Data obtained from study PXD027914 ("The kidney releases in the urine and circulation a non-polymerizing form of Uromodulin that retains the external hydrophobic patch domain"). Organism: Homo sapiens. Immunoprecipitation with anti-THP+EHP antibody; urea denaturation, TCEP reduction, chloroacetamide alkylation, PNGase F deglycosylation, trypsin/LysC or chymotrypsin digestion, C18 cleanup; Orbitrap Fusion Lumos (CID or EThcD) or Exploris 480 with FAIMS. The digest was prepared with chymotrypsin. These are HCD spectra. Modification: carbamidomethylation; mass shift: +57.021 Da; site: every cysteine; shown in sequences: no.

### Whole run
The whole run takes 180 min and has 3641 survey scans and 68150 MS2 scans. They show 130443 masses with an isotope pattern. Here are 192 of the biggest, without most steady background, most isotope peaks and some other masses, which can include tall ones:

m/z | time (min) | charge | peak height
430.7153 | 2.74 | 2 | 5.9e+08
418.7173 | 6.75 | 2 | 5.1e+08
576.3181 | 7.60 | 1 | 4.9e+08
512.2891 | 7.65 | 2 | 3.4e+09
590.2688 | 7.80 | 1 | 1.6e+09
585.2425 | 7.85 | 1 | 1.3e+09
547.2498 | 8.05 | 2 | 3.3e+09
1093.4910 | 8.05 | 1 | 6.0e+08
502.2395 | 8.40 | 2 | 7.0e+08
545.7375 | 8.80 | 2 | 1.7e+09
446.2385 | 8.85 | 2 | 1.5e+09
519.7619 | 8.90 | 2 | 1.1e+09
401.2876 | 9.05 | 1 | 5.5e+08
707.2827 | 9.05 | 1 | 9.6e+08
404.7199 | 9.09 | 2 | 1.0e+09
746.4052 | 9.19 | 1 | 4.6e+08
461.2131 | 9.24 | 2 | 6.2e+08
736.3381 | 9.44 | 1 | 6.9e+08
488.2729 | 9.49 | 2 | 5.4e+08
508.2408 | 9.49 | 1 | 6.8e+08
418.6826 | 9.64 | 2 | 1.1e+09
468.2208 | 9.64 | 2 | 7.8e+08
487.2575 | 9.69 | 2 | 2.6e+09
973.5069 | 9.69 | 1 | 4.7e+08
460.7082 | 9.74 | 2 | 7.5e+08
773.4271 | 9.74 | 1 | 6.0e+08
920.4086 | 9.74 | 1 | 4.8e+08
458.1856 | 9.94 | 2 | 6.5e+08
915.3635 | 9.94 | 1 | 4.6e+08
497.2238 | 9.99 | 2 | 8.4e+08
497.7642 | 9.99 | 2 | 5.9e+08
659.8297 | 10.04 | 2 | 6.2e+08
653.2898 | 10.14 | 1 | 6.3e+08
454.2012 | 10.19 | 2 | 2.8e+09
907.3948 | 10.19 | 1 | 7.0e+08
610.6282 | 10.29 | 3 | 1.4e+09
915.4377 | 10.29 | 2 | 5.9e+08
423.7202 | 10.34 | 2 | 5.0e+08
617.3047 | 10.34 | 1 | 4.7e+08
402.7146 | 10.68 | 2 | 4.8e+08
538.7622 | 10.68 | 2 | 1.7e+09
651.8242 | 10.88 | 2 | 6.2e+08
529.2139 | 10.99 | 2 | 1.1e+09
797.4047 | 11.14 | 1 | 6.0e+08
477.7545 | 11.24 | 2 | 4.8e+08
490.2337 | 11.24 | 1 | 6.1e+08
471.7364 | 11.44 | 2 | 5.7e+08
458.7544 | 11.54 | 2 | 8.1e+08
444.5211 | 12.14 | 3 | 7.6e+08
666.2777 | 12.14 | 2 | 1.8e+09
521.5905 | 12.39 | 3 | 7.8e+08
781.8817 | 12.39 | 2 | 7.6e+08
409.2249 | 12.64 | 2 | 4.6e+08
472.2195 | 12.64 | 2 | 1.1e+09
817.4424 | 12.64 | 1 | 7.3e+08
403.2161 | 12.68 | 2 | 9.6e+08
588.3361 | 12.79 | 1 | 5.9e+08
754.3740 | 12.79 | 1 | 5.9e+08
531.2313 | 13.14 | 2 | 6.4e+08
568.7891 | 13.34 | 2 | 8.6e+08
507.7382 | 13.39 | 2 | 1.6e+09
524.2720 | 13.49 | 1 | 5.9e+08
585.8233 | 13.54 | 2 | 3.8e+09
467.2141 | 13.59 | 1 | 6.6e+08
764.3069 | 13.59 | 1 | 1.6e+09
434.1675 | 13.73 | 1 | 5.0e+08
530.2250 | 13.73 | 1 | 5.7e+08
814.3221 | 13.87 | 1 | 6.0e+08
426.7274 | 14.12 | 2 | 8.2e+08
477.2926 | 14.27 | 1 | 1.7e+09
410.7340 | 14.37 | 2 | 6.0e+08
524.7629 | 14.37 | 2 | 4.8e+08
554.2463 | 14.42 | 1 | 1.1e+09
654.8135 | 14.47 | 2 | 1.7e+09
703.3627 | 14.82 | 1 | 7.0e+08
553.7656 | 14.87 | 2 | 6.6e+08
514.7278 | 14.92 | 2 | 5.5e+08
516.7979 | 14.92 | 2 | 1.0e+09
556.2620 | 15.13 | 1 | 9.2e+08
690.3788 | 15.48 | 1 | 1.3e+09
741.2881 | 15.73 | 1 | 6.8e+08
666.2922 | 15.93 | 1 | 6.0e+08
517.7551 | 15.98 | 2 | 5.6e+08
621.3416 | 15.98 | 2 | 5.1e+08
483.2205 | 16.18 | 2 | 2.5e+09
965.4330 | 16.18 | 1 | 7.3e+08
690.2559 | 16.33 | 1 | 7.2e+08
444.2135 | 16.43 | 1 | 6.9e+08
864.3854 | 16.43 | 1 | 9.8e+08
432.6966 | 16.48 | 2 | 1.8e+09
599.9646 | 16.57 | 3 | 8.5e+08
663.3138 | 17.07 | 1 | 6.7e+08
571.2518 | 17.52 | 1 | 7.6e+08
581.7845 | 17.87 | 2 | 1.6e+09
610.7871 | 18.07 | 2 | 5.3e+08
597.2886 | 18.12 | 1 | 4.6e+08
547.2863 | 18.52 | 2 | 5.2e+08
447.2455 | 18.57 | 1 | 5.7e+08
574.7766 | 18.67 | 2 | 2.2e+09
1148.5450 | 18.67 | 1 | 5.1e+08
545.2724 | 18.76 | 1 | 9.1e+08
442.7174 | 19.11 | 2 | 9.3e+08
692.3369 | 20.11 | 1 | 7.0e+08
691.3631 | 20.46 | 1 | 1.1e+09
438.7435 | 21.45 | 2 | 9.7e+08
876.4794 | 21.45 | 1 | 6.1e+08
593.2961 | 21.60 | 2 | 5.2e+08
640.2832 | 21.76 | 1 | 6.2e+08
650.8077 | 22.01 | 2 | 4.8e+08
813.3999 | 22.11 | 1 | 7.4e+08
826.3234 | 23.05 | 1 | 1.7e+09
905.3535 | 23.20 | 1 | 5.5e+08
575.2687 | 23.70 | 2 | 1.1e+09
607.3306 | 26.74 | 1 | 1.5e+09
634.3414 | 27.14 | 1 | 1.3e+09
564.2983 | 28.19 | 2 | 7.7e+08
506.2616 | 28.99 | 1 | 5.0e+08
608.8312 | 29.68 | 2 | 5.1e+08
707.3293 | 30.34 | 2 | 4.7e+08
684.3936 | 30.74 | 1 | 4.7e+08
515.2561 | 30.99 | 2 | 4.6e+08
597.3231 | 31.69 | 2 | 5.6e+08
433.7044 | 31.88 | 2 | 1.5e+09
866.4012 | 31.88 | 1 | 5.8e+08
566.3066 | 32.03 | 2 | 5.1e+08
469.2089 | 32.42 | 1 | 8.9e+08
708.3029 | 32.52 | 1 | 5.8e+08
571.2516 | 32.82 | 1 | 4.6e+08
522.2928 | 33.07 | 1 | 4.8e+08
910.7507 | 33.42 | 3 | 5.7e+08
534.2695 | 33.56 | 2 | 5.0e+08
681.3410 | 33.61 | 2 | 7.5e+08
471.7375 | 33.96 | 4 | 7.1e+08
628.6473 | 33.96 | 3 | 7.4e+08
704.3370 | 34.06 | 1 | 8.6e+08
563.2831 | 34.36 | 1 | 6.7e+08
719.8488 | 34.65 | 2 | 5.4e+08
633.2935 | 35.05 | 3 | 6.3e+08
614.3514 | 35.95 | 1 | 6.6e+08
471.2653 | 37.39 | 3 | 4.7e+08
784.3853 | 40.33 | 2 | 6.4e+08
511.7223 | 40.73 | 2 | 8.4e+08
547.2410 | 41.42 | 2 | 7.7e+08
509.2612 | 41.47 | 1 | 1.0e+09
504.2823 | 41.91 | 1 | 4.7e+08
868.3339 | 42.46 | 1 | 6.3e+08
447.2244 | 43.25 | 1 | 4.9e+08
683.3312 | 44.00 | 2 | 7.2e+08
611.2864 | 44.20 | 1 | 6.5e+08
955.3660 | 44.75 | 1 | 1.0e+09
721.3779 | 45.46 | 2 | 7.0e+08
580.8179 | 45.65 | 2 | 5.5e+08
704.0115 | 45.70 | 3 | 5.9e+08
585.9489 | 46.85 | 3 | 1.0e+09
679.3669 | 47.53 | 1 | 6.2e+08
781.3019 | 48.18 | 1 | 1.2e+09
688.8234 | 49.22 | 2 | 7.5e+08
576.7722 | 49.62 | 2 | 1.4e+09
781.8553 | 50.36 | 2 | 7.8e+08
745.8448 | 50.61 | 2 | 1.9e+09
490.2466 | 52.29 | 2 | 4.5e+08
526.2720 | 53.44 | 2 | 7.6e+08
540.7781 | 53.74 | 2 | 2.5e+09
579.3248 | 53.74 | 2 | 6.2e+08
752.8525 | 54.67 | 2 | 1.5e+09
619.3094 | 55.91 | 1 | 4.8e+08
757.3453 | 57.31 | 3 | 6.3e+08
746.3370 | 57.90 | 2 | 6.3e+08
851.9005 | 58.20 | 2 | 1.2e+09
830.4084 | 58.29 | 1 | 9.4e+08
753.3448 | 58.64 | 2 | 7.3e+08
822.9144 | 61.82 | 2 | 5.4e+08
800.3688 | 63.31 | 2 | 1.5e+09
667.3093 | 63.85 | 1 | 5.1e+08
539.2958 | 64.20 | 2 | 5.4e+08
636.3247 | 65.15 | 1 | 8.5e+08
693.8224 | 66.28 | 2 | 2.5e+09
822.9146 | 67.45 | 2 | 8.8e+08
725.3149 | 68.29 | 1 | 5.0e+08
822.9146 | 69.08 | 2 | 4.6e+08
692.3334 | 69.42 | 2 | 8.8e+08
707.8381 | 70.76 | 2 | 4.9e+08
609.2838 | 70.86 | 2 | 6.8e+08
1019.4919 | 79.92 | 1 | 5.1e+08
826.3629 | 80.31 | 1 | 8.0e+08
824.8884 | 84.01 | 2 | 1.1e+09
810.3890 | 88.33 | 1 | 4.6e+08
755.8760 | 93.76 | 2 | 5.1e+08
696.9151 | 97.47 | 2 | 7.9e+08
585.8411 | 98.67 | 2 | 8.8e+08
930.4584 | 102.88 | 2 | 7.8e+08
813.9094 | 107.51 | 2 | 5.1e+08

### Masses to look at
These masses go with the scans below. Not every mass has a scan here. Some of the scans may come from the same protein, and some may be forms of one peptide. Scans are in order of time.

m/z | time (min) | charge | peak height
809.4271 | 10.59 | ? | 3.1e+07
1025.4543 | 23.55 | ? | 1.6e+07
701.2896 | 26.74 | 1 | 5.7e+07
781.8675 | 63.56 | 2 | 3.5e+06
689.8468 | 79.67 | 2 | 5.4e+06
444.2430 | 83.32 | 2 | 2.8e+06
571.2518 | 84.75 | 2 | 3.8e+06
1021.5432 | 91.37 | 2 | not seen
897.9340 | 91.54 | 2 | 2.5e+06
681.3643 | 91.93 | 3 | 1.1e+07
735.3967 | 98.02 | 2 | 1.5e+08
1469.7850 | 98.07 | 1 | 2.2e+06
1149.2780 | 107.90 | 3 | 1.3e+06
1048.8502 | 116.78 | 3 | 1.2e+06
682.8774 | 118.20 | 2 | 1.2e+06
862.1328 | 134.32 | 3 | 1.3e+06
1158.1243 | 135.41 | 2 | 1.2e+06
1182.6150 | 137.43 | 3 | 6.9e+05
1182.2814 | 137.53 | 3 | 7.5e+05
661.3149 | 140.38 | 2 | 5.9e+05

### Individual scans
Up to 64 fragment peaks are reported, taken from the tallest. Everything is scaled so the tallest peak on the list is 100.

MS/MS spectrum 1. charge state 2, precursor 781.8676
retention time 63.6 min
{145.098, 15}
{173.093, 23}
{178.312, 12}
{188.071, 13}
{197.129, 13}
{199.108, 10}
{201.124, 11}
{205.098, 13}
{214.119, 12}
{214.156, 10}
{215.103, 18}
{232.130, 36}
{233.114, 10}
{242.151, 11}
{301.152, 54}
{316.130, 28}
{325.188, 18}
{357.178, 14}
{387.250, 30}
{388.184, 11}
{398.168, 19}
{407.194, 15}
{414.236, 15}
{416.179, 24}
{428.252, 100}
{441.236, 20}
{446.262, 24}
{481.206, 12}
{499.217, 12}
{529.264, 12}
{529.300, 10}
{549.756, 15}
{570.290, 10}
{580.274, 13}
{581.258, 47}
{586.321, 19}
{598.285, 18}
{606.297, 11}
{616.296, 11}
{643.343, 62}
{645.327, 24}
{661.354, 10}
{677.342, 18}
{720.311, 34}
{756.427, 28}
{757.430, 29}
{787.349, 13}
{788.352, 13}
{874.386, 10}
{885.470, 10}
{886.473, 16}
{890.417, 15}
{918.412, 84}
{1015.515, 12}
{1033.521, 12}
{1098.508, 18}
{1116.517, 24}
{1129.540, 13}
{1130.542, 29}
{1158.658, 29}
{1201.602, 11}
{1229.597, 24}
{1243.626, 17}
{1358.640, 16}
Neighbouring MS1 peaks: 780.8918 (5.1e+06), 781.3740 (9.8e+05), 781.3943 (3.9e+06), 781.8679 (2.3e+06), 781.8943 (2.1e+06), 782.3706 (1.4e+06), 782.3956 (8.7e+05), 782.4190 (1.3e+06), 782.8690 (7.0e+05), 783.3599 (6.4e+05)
Annotated peaks: y1 +W = 205.098, y5 = 645.327, b7 = 720.311, b9 +PT = 918.412, b11 +PT = 1116.517, b12 +L = 1229.597, b13 +E = 1358.640, y2-H2O = 316.130, b11-H2O = 1098.508, b11-H2O++ = 549.756, b12-H2O++ = 606.297, a9 = 890.417, a12 = 1201.602, int PTLE = 441.236
Assignment: RCSATGSPTPTLEW
Match confidence: high, 90%
Protein: Basement membrane-specific heparan sulfate proteoglycan core protein (HSPG2, P98160)

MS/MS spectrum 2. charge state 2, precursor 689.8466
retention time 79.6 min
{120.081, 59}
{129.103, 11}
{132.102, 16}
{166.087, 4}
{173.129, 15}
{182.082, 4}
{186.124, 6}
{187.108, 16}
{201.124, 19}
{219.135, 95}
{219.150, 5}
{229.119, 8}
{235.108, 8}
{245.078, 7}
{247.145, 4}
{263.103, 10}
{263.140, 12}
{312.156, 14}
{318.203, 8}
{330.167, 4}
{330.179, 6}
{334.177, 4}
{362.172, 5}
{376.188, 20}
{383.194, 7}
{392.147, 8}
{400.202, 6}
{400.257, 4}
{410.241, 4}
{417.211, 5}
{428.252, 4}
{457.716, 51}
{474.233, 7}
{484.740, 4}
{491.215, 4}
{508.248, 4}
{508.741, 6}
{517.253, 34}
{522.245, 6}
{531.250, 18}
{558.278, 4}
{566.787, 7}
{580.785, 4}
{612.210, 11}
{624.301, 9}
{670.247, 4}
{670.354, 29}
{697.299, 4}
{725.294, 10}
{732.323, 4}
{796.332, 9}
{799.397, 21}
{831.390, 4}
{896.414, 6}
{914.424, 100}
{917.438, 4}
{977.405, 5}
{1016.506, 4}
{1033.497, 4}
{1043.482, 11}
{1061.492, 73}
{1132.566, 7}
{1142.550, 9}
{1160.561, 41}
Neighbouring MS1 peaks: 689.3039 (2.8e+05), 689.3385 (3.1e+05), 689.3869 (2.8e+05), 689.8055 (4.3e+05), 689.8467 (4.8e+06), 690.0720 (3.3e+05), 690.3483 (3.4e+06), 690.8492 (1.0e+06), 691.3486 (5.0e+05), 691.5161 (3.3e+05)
Annotated peaks: y1 +L = 132.102, y2 +S = 219.135, y3 +V = 318.203, b4 = 330.179, b5 +S = 417.211, b6 +G = 474.233, b8 +PV = 670.354, b9 +E = 799.397, b9++ = 400.202, b10 +D = 914.424, b10++ = 457.716, b11 +F = 1061.492, b11++ = 531.250, b12 +V = 1160.561, b12++ = 580.785, b13++ +S = 624.301, y2-H2O = 201.124, b10-H2O = 896.414, b11-H2O = 1043.482, b11-H2O++ = 522.245, b12-H2O = 1142.550, a11 = 1033.497, a12 = 1132.566, int GK = 186.124, int VS = 187.108, int FV-CO = 219.150, int VE = 229.119, int DF-CO = 235.108, int ED = 245.078, int FV = 247.145, int DF = 263.103, int FVS = 334.177, int DFV = 362.172, int GPVE = 383.194, int EDF = 392.147, int VEDF = 491.215, F immonium = 120.081
Assignment: SGGKSGPVEDFVSL
Match confidence: very high, 99%
Protein: Basement membrane-specific heparan sulfate proteoglycan core protein (HSPG2, P98160)

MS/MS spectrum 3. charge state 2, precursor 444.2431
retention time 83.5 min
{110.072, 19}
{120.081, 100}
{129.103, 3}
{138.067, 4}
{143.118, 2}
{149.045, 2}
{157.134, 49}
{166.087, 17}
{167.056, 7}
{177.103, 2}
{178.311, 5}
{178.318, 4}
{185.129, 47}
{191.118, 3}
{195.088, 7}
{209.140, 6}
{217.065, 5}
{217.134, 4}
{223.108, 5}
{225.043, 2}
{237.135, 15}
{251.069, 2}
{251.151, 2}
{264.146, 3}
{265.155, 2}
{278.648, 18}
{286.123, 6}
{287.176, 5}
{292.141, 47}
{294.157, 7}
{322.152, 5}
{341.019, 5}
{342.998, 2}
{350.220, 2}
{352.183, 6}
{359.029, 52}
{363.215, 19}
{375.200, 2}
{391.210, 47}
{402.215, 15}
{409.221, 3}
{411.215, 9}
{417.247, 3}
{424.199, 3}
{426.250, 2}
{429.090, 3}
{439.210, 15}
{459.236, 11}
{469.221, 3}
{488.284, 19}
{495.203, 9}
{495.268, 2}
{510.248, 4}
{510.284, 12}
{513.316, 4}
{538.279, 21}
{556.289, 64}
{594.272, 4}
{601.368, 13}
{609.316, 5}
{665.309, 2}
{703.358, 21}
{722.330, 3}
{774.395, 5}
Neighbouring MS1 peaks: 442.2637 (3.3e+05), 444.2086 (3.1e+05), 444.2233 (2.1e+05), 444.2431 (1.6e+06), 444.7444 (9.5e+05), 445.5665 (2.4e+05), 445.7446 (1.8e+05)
Annotated peaks: y1 +F = 166.087, y2 +V = 265.155, y3 +H = 402.215, y4 +G = 459.236, y5 +P = 556.289, y5++ = 278.648, y6 +F = 703.358, y6++ = 352.183, y7 +A = 774.395, b2 +LA = 185.129, a2 = 157.134, int GH = 195.088, int HV-CO = 209.140, int HV = 237.135, int PGH = 292.141, int GHV = 294.157, int PGHV = 391.210, int FPGH = 439.210, H immonium = 110.072, F immonium = 120.081
Assignment: LAFPGHVF
Match confidence: very high, 99%
Protein: Basement membrane-specific heparan sulfate proteoglycan core protein (HSPG2, P98160)

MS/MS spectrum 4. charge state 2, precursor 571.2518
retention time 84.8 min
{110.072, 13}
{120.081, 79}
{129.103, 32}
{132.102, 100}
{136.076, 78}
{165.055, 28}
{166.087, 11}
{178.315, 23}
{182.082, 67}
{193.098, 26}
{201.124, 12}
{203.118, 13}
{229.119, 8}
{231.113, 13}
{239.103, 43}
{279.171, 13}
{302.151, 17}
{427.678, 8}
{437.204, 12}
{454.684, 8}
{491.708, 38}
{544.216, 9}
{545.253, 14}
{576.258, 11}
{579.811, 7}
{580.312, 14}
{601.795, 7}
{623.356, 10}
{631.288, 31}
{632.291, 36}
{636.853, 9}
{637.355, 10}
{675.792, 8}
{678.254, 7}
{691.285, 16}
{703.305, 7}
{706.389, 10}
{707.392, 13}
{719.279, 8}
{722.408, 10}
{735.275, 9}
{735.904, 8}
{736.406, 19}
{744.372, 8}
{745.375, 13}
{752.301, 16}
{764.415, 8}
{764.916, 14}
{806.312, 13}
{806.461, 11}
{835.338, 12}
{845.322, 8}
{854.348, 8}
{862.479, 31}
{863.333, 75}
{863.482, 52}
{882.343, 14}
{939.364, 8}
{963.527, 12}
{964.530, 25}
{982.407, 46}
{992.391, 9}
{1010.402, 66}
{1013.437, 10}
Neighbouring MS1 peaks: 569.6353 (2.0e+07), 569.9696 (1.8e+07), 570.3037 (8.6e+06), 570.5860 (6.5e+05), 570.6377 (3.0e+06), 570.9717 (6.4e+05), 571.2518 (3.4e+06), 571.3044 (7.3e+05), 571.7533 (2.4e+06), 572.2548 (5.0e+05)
Annotated peaks: y1 +L = 132.102, y2 +F = 279.171, y6 = 703.305, y8 +YF = 1013.437, b5 = 576.258, b6 +D = 691.285, b7 +D = 806.312, b8 +G = 863.333, b9 +F = 1010.402, b8-H2O = 845.322, b9-H2O = 992.391, a8 = 835.338, a9 = 982.407, H immonium = 110.072, F immonium = 120.081, Y immonium = 136.076
Assignment: GAYFHDDGFL
Match confidence: very high, 99%
Protein: Basement membrane-specific heparan sulfate proteoglycan core protein (HSPG2, P98160)

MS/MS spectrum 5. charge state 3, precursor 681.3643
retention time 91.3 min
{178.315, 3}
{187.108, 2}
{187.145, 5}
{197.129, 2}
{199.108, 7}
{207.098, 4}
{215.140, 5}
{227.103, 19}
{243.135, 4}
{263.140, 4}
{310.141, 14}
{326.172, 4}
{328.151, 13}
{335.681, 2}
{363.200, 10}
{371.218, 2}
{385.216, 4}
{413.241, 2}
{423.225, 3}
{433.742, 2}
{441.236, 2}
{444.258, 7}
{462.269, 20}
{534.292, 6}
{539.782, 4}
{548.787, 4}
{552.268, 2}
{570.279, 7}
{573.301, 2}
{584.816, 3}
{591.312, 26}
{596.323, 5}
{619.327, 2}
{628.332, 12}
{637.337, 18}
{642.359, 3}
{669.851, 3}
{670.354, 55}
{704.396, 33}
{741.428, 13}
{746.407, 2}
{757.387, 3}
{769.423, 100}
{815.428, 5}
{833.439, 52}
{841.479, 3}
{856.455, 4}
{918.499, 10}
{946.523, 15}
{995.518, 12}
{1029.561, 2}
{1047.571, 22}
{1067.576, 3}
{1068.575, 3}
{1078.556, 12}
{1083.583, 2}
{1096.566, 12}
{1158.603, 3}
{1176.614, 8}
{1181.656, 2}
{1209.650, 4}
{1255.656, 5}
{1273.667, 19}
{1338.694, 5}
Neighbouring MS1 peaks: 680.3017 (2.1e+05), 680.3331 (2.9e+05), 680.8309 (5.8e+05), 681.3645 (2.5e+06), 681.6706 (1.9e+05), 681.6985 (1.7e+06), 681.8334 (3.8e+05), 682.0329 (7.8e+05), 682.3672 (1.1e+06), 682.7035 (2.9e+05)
Annotated peaks: y2 +TS = 207.098, y3 +R = 363.200, y4 +V = 462.269, y5 +E = 591.312, y6 +L = 704.396, y7 +E = 833.439, y8 +I = 946.523, y9 +T = 1047.571, y10 +E = 1176.614, y11 +P = 1273.667, y11++ = 637.337, y15++ = 856.455, b4 = 444.258, b6 +PE = 670.354, b6++ = 335.681, b7 +V = 769.423, b7++ = 385.216, b8++ +P = 433.742, b9 +E = 995.518, b10 +T = 1096.566, b10++ = 548.787, b11 +I = 1209.650, b12 +E = 1338.694, b12++ = 669.851, b16++ = 918.499, y5-H2O = 573.301, y7-H2O = 815.428, y9-H2O = 1029.561, y10-H2O = 1158.603, y11-H2O = 1255.656, y11-H2O++ = 628.332, b10-H2O = 1078.556, b10-H2O++ = 539.782, b11-H2O++ = 596.323, a6 = 642.359, a7 = 741.428, a10 = 1068.575, a11 = 1181.656, int TI-CO = 187.145, int VP = 197.129, int PE-CO = 199.108, int TI = 215.140, int PE = 227.103, int IE = 243.135, int PET-H2O = 310.141, int PEV = 326.172, int PET = 328.151, int PEVP = 423.225, int PETI = 441.236, int PEVPE = 552.268, int PETIE = 570.279
Assignment: SRSLPEVPETIELEVRTS
Match confidence: very high, 99%
Protein: Basement membrane-specific heparan sulfate proteoglycan core protein (HSPG2, P98160)

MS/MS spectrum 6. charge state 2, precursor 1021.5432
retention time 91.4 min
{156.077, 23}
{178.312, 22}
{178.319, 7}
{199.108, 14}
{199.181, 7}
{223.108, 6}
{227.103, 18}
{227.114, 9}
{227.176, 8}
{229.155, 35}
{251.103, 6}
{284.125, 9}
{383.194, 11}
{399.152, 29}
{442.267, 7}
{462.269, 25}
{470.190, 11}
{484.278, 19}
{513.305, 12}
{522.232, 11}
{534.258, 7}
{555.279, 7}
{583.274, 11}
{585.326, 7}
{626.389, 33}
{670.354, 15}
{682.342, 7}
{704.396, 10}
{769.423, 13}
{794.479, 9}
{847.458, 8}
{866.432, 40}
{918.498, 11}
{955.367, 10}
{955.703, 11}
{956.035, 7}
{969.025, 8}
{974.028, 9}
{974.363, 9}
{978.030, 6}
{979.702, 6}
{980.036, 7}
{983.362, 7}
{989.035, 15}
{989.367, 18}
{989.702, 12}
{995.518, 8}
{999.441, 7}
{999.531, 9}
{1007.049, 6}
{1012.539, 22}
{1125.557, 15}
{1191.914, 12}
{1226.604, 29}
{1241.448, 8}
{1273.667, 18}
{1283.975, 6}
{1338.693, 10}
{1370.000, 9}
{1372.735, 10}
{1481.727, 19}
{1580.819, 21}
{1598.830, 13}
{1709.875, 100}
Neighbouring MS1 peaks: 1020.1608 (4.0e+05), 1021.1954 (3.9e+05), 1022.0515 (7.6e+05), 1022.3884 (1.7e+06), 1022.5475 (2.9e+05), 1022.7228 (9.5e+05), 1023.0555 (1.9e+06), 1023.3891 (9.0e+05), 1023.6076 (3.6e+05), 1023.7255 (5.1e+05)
Same neutral mass as scan 5, at another charge and at about the same time. Recurring here: that scan's b6, b7, b9, b12, b16++, y4, y6 and y11.
Annotated peaks: y4 = 462.269, y6 +LE = 704.396, y11 = 1273.667, y12 +V = 1372.735, y14 +PE = 1598.830, y17++ +RSL = 978.030, b6 = 670.354, b7 +V = 769.423, b9 +PE = 995.518, b12 +TIE = 1338.693, b14 +LE = 1580.819, b16++ +VR = 918.498, b17++ +T = 969.025, y15-H2O++ = 847.458, b2-NH3 = 227.114, prec-H2O++ = 1012.539
Assignment: SRSLPEVPETIELEVRTS
Match confidence: very high, 99%
Protein: Basement membrane-specific heparan sulfate proteoglycan core protein (HSPG2, P98160)

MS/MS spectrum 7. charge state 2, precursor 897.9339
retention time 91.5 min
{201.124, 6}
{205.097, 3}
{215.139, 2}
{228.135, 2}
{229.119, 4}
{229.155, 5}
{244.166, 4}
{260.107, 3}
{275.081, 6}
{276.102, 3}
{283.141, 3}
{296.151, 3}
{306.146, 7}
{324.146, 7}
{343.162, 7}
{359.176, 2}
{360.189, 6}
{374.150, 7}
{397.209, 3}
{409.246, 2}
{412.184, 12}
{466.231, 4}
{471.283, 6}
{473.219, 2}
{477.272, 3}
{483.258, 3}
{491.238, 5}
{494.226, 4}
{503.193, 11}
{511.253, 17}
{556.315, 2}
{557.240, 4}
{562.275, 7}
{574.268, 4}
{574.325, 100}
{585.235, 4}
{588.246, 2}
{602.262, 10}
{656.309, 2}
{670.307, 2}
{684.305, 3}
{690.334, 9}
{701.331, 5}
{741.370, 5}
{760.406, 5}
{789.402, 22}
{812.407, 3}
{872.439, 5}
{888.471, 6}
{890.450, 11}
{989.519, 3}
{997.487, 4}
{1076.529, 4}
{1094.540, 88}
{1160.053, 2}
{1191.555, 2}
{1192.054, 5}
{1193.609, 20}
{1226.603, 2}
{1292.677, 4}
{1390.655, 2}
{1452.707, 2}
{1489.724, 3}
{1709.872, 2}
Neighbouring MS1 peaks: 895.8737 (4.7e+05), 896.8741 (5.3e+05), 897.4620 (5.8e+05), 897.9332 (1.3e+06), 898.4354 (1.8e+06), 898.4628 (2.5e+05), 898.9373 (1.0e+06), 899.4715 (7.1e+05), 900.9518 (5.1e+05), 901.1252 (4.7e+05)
Annotated peaks: y1 +W = 205.097, y2 +T = 306.146, y6 = 741.370, y7 +A = 812.407, y9 +GQ = 997.487, y10 +P = 1094.540, y11 +V = 1193.609, y12 +V = 1292.677, y13 +C = 1452.707, b2 +DL = 229.119, b3 +N = 343.162, b4 +C = 503.193, b5 +V = 602.262, b6 +V = 701.331, b11 = 1191.555, b13 +AQ = 1390.655, b14 +V = 1489.724, y10-H2O = 1076.529, b5-NH3 = 585.235, b6-NH3 = 684.305, a2 = 201.124, a5 = 574.268, int PGQ = 283.141, int CVV = 359.176, int NCV = 374.150, int NCVV = 473.219, int PGQAH = 491.238, int PGQAHA = 562.275
Assignment: DLNCVVPGQAHAQVTW
Match confidence: very high, 99%
Protein: Basement membrane-specific heparan sulfate proteoglycan core protein (HSPG2, P98160)

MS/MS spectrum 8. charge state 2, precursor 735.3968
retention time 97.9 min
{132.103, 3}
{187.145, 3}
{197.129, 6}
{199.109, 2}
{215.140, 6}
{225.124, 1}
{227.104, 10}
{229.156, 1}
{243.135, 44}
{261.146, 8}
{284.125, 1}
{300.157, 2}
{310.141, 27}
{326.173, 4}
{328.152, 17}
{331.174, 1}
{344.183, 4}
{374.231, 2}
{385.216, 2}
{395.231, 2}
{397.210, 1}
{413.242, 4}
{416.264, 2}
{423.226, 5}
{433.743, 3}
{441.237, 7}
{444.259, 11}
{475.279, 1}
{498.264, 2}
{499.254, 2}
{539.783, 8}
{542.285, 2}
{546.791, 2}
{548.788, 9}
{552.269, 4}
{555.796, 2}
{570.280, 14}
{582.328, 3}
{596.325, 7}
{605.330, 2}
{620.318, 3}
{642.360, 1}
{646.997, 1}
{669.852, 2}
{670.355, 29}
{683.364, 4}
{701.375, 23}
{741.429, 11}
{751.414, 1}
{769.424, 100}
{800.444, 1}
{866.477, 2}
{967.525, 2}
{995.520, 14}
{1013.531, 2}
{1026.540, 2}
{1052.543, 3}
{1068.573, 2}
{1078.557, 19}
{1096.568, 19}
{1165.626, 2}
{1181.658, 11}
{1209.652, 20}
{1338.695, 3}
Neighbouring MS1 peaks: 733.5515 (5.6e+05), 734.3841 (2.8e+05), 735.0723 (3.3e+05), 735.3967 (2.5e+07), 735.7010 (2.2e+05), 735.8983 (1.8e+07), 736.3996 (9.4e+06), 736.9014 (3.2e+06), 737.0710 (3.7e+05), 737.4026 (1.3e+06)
Relative to scan 5, the neutral mass is about 572.29 Da lighter. Recurring here: scan 5's b7++, b8++, b9, b10, b10++, b11, b12 and b12++. Shifted by that mass: scan 5's y6 to 132.103 (y1 here), y7 to 261.146 (y2 here), y8 to 374.231 (y3 here), y9 to 475.279 (y4 here), y11 to 701.375 (y6 here).
Annotated peaks: y1 +L = 132.103, y2 +E = 261.146, y3 +I = 374.231, y4 +T = 475.279, y6 +PE = 701.375, y7 +V = 800.444, y9 +PE = 1026.540, b3 +SRS = 331.174, b4 +L = 444.259, b6 +PE = 670.355, b7 +V = 769.424, b7++ = 385.216, b8 +P = 866.477, b8++ = 433.743, b9 +E = 995.520, b9++ = 498.264, b10 +T = 1096.568, b10++ = 548.788, b11 +I = 1209.652, b11++ = 605.330, b12 +E = 1338.695, b12++ = 669.852, y2-H2O = 243.135, y6-H2O = 683.364, b7-H2O = 751.414, b10-H2O = 1078.557, b10-H2O++ = 539.783, b11-H2O++ = 596.325, a4 = 416.264, a6 = 642.360, a7 = 741.429, a9 = 967.525, a10 = 1068.573, a11 = 1181.658, int TI-CO = 187.145, int VP = 197.129, int PE-CO = 199.109, int TI = 215.140, int PE = 227.104, int PET-H2O = 310.141, int PEV = 326.173, int PET = 328.152, int ETI = 344.183, int PEVP = 423.226, int PETI = 441.237, int PEVPE = 552.269, int PETIE = 570.280
Assignment: SRSLPEVPETIEL
Match confidence: very high, 99%
Protein: Basement membrane-specific heparan sulfate proteoglycan core protein (HSPG2, P98160)

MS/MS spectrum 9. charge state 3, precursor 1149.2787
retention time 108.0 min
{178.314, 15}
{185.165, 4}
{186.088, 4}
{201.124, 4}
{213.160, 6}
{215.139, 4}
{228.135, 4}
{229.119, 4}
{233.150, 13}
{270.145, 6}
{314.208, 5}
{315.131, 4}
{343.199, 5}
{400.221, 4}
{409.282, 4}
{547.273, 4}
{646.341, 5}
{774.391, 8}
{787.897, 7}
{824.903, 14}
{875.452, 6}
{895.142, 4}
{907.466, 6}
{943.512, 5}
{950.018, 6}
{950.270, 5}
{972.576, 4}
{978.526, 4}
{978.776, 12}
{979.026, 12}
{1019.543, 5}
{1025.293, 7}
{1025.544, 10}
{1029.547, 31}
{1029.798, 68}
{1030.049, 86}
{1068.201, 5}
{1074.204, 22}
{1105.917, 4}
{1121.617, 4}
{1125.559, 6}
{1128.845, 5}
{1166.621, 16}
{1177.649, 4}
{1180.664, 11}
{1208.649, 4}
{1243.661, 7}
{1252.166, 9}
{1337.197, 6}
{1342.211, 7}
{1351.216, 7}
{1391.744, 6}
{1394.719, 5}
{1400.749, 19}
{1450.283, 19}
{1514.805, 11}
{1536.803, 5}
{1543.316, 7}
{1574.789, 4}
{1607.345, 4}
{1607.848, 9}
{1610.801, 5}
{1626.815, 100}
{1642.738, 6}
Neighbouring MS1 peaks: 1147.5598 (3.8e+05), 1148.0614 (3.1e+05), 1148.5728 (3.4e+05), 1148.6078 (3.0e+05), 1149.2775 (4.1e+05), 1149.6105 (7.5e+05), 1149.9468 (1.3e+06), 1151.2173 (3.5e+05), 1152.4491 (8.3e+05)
Annotated peaks: y2 +TL = 233.150, y5 +EGQ = 547.273, y6 +V = 646.341, y9 +PTV = 943.512, b2 +IV = 213.160, b3 +T = 314.208, b12 = 1166.621, b16 = 1536.803, b22++ = 1121.617, b24++ +SS = 1208.649, b25++ +S = 1252.166, b27++ +PT = 1351.216, b28++ +V = 1400.749, b29++ +V = 1450.283, b30++ +E = 1514.805, b31++ +G = 1543.316, b32++ +Q = 1607.345, y2-H2O = 215.139, y3-H2O = 343.199, y4-H2O = 400.221, y26-NH3++ = 1337.197, b4-H2O = 409.282, b25-NH3++ = 1243.661, b27-H2O++ = 1342.211, b28-H2O++ = 1391.744, a2 = 185.165, int EGQ = 315.131, b32++ isotope = 1607.848
Assignment: IVTIQGSGSSHVPSVSPPIRIESSSPTVVEGQTL
Match confidence: high, 90%
Protein: Basement membrane-specific heparan sulfate proteoglycan core protein (HSPG2, P98160)

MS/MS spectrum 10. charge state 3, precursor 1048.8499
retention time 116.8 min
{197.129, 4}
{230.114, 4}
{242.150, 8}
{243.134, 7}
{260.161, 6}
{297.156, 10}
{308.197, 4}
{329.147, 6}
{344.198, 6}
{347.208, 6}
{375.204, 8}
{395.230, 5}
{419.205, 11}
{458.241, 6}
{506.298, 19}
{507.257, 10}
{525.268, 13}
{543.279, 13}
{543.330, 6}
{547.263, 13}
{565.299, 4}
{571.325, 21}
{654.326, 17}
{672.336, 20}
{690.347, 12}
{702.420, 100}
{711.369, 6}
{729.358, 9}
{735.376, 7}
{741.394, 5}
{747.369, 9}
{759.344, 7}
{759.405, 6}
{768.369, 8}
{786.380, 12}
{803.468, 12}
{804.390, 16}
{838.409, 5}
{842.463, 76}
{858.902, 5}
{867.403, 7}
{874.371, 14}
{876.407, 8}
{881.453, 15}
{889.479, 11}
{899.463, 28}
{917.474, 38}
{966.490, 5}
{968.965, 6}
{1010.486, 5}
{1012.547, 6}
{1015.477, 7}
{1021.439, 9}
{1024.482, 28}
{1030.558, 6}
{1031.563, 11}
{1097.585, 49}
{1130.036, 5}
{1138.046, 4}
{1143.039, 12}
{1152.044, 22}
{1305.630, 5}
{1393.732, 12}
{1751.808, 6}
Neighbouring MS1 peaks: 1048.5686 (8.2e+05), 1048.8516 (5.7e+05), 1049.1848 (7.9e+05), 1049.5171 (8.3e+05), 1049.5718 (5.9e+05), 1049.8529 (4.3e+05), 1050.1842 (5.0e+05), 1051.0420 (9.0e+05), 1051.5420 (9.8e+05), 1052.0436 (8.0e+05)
Annotated peaks: y2 +QL = 260.161, y8 = 842.463, y11 +PGT = 1097.585, y14 +PAQ = 1393.732, b3 +RFD = 419.205, b4 +Q = 547.263, b6 +PD = 759.344, b7 +D = 874.371, b8 +F = 1021.439, b11 +KGV = 1305.630, b15 = 1751.808, b15++ = 876.407, b18++ +PAQ = 1024.482, b21++ +PGT = 1152.044, y2-H2O = 242.150, y2-NH3 = 243.134, b15-H2O++ = 867.403, b18-H2O++ = 1015.477, b21-H2O++ = 1143.039, int PAQ = 297.156, int PPL = 308.197, int PPLS = 395.230
Assignment: RFDQPDDFKGVN(deam)VTMPAQPGTPPLSSTQL
Match confidence: moderate, 80%
Protein: Basement membrane-specific heparan sulfate proteoglycan core protein (HSPG2, P98160), if the peptide is right

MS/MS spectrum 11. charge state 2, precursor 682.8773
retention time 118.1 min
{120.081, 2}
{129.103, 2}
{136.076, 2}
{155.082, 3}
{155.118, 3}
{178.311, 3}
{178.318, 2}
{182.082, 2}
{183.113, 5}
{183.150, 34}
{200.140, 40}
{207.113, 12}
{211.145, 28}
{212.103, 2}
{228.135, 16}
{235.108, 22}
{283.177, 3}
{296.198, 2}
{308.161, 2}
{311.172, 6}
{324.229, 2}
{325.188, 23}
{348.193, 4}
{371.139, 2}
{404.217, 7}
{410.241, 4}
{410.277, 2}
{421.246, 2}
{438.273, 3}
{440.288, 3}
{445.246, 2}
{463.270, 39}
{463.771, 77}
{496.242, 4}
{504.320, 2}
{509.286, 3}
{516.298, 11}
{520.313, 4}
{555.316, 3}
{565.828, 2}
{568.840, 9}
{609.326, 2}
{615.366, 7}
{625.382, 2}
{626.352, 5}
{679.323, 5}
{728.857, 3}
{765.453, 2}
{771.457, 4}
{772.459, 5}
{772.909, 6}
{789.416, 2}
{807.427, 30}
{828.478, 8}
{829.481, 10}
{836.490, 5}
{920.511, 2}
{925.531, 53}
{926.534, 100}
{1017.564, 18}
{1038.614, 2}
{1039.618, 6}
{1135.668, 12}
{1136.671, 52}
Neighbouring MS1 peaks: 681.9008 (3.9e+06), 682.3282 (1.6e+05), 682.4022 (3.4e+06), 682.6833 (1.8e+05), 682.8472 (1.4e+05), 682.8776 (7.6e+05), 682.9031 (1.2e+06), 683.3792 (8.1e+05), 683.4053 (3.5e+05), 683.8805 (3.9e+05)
Annotated peaks: y1 +Y = 182.082, y4 +KDA = 496.242, y5 +I = 609.326, y7 +PT = 807.427, y7++ = 404.217, y8 +L = 920.511, y9 +P = 1017.564, y9++ = 509.286, y10++ +L = 565.828, b2 +SF = 235.108, b3 +L = 348.193, b4 +P = 445.246, y7-H2O = 789.416, a2 = 207.113, F immonium = 120.081, Y immonium = 136.076
Assignment: SFLPLPTIKDAY
Match confidence: very high, 99%
Protein: Basement membrane-specific heparan sulfate proteoglycan core protein (HSPG2, P98160)

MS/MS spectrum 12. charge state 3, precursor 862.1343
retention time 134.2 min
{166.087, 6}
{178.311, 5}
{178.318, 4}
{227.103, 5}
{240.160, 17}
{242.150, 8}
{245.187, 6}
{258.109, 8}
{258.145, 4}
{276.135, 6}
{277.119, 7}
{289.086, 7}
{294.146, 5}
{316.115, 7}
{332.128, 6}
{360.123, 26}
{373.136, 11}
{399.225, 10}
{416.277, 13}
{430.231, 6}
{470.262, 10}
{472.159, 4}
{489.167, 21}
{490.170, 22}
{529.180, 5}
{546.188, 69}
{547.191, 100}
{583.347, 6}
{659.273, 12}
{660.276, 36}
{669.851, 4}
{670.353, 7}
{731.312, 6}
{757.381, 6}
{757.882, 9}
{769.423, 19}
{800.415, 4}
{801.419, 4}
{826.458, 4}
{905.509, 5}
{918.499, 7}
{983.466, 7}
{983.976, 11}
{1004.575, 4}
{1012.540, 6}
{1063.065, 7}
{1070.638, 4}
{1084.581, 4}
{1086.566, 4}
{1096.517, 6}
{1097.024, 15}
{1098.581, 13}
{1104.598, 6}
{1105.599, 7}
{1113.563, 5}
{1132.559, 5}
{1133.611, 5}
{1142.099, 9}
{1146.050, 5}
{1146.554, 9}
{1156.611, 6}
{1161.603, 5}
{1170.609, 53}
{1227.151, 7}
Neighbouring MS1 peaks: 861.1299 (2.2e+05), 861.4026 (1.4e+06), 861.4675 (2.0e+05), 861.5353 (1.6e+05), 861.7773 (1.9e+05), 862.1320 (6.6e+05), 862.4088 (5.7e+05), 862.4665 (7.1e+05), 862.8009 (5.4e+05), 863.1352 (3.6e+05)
Against scan 6, this peptide measures about 542.31 Da heavier. Recurring here: scan 6's b6, b7 and b16++. Shifted by that mass: scan 6's y4 to 1004.575 (y10 here).
Annotated peaks: y2 +LL = 245.187, y9 = 905.509, y10 +V = 1004.575, y11 +E = 1133.611, b6 = 670.353, b7 +V = 769.423, b12++ = 669.851, b16++ = 918.499, b18++ +TS = 1012.540, b19++ +T = 1063.065, b20++ +A = 1098.581, b21++ +S = 1142.099, b22++ +G = 1170.609, b23++ +L = 1227.151, b22-H2O++ = 1161.603, int SGL = 258.145
Assignment: SRSLPEVPETIELEVRTSTASGLL
Match confidence: very high, 99%
Protein: Basement membrane-specific heparan sulfate proteoglycan core protein (HSPG2, P98160)

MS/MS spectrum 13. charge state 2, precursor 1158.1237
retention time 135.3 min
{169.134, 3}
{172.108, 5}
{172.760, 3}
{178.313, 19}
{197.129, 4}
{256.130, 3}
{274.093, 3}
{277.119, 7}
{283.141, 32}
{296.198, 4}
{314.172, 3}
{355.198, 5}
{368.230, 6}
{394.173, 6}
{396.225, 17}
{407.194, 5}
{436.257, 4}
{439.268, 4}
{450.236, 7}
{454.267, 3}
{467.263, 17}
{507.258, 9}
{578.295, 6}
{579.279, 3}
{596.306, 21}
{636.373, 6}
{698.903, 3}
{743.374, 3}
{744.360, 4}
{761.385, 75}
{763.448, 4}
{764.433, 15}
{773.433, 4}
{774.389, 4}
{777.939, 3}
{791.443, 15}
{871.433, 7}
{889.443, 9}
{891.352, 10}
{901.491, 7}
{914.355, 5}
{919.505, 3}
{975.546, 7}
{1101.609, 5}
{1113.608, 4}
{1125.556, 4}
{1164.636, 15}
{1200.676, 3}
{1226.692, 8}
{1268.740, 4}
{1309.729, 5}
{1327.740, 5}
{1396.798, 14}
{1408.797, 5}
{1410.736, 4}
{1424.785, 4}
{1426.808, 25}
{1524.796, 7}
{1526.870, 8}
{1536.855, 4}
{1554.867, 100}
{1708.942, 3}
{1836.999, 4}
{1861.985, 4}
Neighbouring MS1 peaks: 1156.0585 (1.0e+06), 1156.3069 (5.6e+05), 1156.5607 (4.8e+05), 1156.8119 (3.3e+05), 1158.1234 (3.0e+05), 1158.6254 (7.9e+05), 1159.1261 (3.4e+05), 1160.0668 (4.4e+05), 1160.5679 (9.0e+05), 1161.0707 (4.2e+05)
Annotated peaks: y7 = 761.385, y8 +Q = 889.443, y14 = 1524.796, y17 +SIH = 1861.985, b3 +SAP = 256.130, b4 +V = 355.198, b5 +V = 454.267, b8 +SIH = 791.443, b11 +PPQ = 1113.608, b12 +L = 1226.692, b13 +T = 1327.740, b14 +V = 1426.808, b15 +Q = 1554.867, b15++ = 777.939, b17 +PG = 1708.942, b18 +Q = 1836.999, b19++ +L = 975.546, y2-H2O = 277.119, y7-H2O = 743.374, y7-NH3 = 744.360, y8-H2O = 871.433, y13-NH3 = 1410.736, b5-H2O = 436.257, b7-H2O = 636.373, b8-H2O = 773.433, b13-H2O = 1309.729, b14-H2O = 1408.797, b15-H2O = 1536.855, a8 = 763.448, a15 = 1526.870, int PV-CO = 169.134, int PV = 197.129, int QPG = 283.141, int PVV = 296.198, int LAE = 314.172, int PGQL = 396.225, int PGQLA = 467.263, int PGQLAE = 596.306
Assignment: SAPVVSIHPPQLTVQPGQLAEF
Match confidence: very high, 99%
Protein: Basement membrane-specific heparan sulfate proteoglycan core protein (HSPG2, P98160)

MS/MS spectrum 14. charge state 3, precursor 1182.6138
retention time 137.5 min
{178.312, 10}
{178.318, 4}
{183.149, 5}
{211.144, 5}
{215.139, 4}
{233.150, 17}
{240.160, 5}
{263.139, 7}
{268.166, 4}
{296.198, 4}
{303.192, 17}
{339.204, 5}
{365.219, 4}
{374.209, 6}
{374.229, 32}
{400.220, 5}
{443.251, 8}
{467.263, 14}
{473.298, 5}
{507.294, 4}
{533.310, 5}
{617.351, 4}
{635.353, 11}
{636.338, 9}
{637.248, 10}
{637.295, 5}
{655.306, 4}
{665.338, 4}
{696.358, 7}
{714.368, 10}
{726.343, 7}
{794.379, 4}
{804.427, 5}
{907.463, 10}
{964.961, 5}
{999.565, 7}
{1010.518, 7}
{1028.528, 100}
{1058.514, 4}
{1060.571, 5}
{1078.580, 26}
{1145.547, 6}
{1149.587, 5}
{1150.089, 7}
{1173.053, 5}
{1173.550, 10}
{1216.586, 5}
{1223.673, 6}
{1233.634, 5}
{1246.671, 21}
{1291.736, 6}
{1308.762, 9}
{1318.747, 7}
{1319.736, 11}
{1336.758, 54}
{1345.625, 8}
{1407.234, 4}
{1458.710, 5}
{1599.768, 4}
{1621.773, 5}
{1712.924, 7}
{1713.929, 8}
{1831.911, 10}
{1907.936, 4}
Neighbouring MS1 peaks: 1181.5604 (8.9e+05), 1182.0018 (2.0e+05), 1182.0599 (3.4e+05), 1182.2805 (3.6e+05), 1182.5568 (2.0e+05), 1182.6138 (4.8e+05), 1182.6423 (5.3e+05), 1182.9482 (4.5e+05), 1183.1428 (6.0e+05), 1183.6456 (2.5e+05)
Annotated peaks: y2 +TL = 233.150, y10 = 1058.514, y11 +S = 1145.547, y12 +A = 1216.586, y13 +E = 1345.625, y14 +I = 1458.710, y15 +Y = 1621.773, y17 +PI = 1831.911, y22++ = 1149.587, y24++ +PA = 1233.634, b4 = 443.251, b7 +PSS = 714.368, b11 = 1078.580, b13 +PA = 1246.671, b18 = 1712.924, y2-H2O = 215.139, y4-H2O = 400.220, y17-H2O++ = 907.463, y28-NH3++ = 1407.234, b3-H2O = 296.198, b7-H2O = 696.358, b11-H2O = 1060.571, int GPI = 268.166, int QPI = 339.204, int PGPI = 365.219, int PIY = 374.209, int PGLAQ = 467.263, int PAPGLA = 507.294, int PGPIPA = 533.310, y22++ isotope = 1150.089, b18 isotope = 1713.929
Assignment: VTIEPSSPGPIPAPGLAQPIYIEASSSHVTEGQTL with an M+2 precursor
Match confidence: high, 90%
Protein: Basement membrane-specific heparan sulfate proteoglycan core protein (HSPG2, P98160)

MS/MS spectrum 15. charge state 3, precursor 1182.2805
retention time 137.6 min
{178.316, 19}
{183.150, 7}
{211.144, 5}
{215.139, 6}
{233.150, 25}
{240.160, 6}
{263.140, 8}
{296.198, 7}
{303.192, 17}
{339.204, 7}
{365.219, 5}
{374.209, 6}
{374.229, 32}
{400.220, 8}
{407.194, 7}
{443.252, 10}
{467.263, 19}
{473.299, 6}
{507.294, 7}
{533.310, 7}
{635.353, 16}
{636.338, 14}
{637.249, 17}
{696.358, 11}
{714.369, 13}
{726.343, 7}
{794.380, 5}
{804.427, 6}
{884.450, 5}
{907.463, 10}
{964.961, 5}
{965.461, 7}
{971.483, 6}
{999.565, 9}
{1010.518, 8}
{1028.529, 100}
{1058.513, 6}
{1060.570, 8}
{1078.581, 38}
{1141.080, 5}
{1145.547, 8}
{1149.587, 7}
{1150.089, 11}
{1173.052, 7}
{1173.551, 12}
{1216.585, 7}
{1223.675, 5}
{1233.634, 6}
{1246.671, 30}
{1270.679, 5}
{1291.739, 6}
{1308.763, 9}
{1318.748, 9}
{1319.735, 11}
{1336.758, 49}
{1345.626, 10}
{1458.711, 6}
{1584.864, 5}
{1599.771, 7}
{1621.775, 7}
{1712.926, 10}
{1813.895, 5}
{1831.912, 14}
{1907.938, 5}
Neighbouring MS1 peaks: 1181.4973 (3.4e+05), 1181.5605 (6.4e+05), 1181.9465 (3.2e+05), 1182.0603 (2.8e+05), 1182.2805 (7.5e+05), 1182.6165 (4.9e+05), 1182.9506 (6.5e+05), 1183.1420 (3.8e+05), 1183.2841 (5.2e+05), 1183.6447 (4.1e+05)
Annotated peaks: y2 +TL = 233.150, y8 = 884.450, y9 +S = 971.483, y10 +S = 1058.513, y11 +S = 1145.547, y12 +A = 1216.585, y13 +E = 1345.626, y14 +I = 1458.711, y15 +Y = 1621.775, y17 +PI = 1831.912, y22++ = 1149.587, y24++ +PA = 1233.634, b4 = 443.252, b7 +PSS = 714.369, b11 = 1078.581, b13 +PA = 1246.671, b17 = 1584.864, b18 +Q = 1712.926, y2-H2O = 215.139, y4-H2O = 400.220, y17-H2O = 1813.895, y22-NH3++ = 1141.080, b3-H2O = 296.198, b7-H2O = 696.358, b11-H2O = 1060.570, int QPI = 339.204, int PGPI = 365.219, int PIY = 374.209, int PGLAQ = 467.263, int PAPGLA = 507.294, int PGPIPA = 533.310, y22++ isotope = 1150.089
Assignment: VTIEPSSPGPIPAPGLAQPIYIEASSSHVTEGQTL with an M+1 precursor
Match confidence: high, 90%
Protein: Basement membrane-specific heparan sulfate proteoglycan core protein (HSPG2, P98160)

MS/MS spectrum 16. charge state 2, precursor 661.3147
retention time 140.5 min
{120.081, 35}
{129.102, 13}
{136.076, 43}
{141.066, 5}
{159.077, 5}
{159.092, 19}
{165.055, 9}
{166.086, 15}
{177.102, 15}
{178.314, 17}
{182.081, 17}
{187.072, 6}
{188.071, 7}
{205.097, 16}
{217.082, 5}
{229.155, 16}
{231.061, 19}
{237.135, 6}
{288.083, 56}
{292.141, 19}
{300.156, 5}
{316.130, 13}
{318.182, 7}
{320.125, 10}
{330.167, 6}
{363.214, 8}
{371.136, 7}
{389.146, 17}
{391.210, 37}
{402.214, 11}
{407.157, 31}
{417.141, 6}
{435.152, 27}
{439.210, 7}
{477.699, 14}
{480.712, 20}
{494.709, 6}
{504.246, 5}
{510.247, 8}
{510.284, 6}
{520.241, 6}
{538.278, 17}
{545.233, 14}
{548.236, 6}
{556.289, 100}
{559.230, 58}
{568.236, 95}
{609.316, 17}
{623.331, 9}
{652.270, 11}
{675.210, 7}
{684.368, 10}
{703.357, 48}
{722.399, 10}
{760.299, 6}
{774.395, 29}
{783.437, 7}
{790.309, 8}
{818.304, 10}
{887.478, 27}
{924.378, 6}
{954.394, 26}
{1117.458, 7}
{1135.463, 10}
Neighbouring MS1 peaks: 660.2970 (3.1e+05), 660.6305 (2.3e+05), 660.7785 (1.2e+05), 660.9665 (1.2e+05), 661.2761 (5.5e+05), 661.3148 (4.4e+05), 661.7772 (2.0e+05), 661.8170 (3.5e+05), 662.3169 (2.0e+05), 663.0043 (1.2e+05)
Against scan 3, the neutral mass is about 434.14 Da heavier. Recurring here: that scan's y1, y3, y5, y6 and y7.
Annotated peaks: y1 +F = 166.086, y3 +HV = 402.214, y5 +PG = 556.289, y6 +F = 703.357, y7 +A = 774.395, y8 +L = 887.478, b2 +DD = 231.061, b3 +G = 288.083, b4 +F = 435.152, b5 +L = 548.236, b4-H2O = 417.141, b10-H2O++ = 520.241, a4 = 407.157, int PGH = 292.141, int GFL = 318.182, int DGF = 320.125, int PGHV = 391.210, int FPGH = 439.210, F immonium = 120.081
Assignment: DDGFLAFPGHVF
Match confidence: very high, 99%
Protein: Basement membrane-specific heparan sulfate proteoglycan core protein (HSPG2, P98160)

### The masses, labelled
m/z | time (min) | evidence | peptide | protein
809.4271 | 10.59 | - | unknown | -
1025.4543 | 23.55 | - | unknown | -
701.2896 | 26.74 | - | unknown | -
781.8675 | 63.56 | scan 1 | RCSATGSPTPTLEW | HSPG2
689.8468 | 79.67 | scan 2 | SGGKSGPVEDFVSL | HSPG2
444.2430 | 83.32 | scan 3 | LAFPGHVF | HSPG2
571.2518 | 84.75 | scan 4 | GAYFHDDGFL | HSPG2
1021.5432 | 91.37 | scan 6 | SRSLPEVPETIELEVRTS | HSPG2
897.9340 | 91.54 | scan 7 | DLNCVVPGQAHAQVTW | HSPG2
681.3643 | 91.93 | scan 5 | SRSLPEVPETIELEVRTS | HSPG2
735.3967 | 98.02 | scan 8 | SRSLPEVPETIEL | HSPG2
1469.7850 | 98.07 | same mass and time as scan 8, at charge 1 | SRSLPEVPETIEL | HSPG2
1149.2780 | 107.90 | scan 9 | IVTIQGSGSSHVPSVSPPIRIESSSPTVVEGQTL | HSPG2
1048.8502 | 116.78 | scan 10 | RFDQPDDFKGVN(deam)VTMPAQPGTPPLSSTQL (uncertain) | HSPG2, if the peptide is right
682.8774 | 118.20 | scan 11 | SFLPLPTIKDAY | HSPG2
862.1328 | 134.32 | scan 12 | SRSLPEVPETIELEVRTSTASGLL | HSPG2
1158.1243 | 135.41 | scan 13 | SAPVVSIHPPQLTVQPGQLAEF | HSPG2
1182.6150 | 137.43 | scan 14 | VTIEPSSPGPIPAPGLAQPIYIEASSSHVTEGQTL with an M+2 precursor | HSPG2
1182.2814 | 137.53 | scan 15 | VTIEPSSPGPIPAPGLAQPIYIEASSSHVTEGQTL with an M+1 precursor | HSPG2
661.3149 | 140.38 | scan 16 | DDGFLAFPGHVF | HSPG2

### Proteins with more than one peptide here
- Scans 1, 2, 3, 4, 5, 6, 7, 8, 9, 11, 12, 13, 14, 15 and 16: 13 peptides of Basement membrane-specific heparan sulfate proteoglycan core protein (HSPG2, P98160). These scans cover residues 1864-1899, 2170-2185, 2614-2647, 2908-2942, 3672-3683, 3969-3982 and 4203-4243 of its 4391 residues. Scan 10 may belong here too.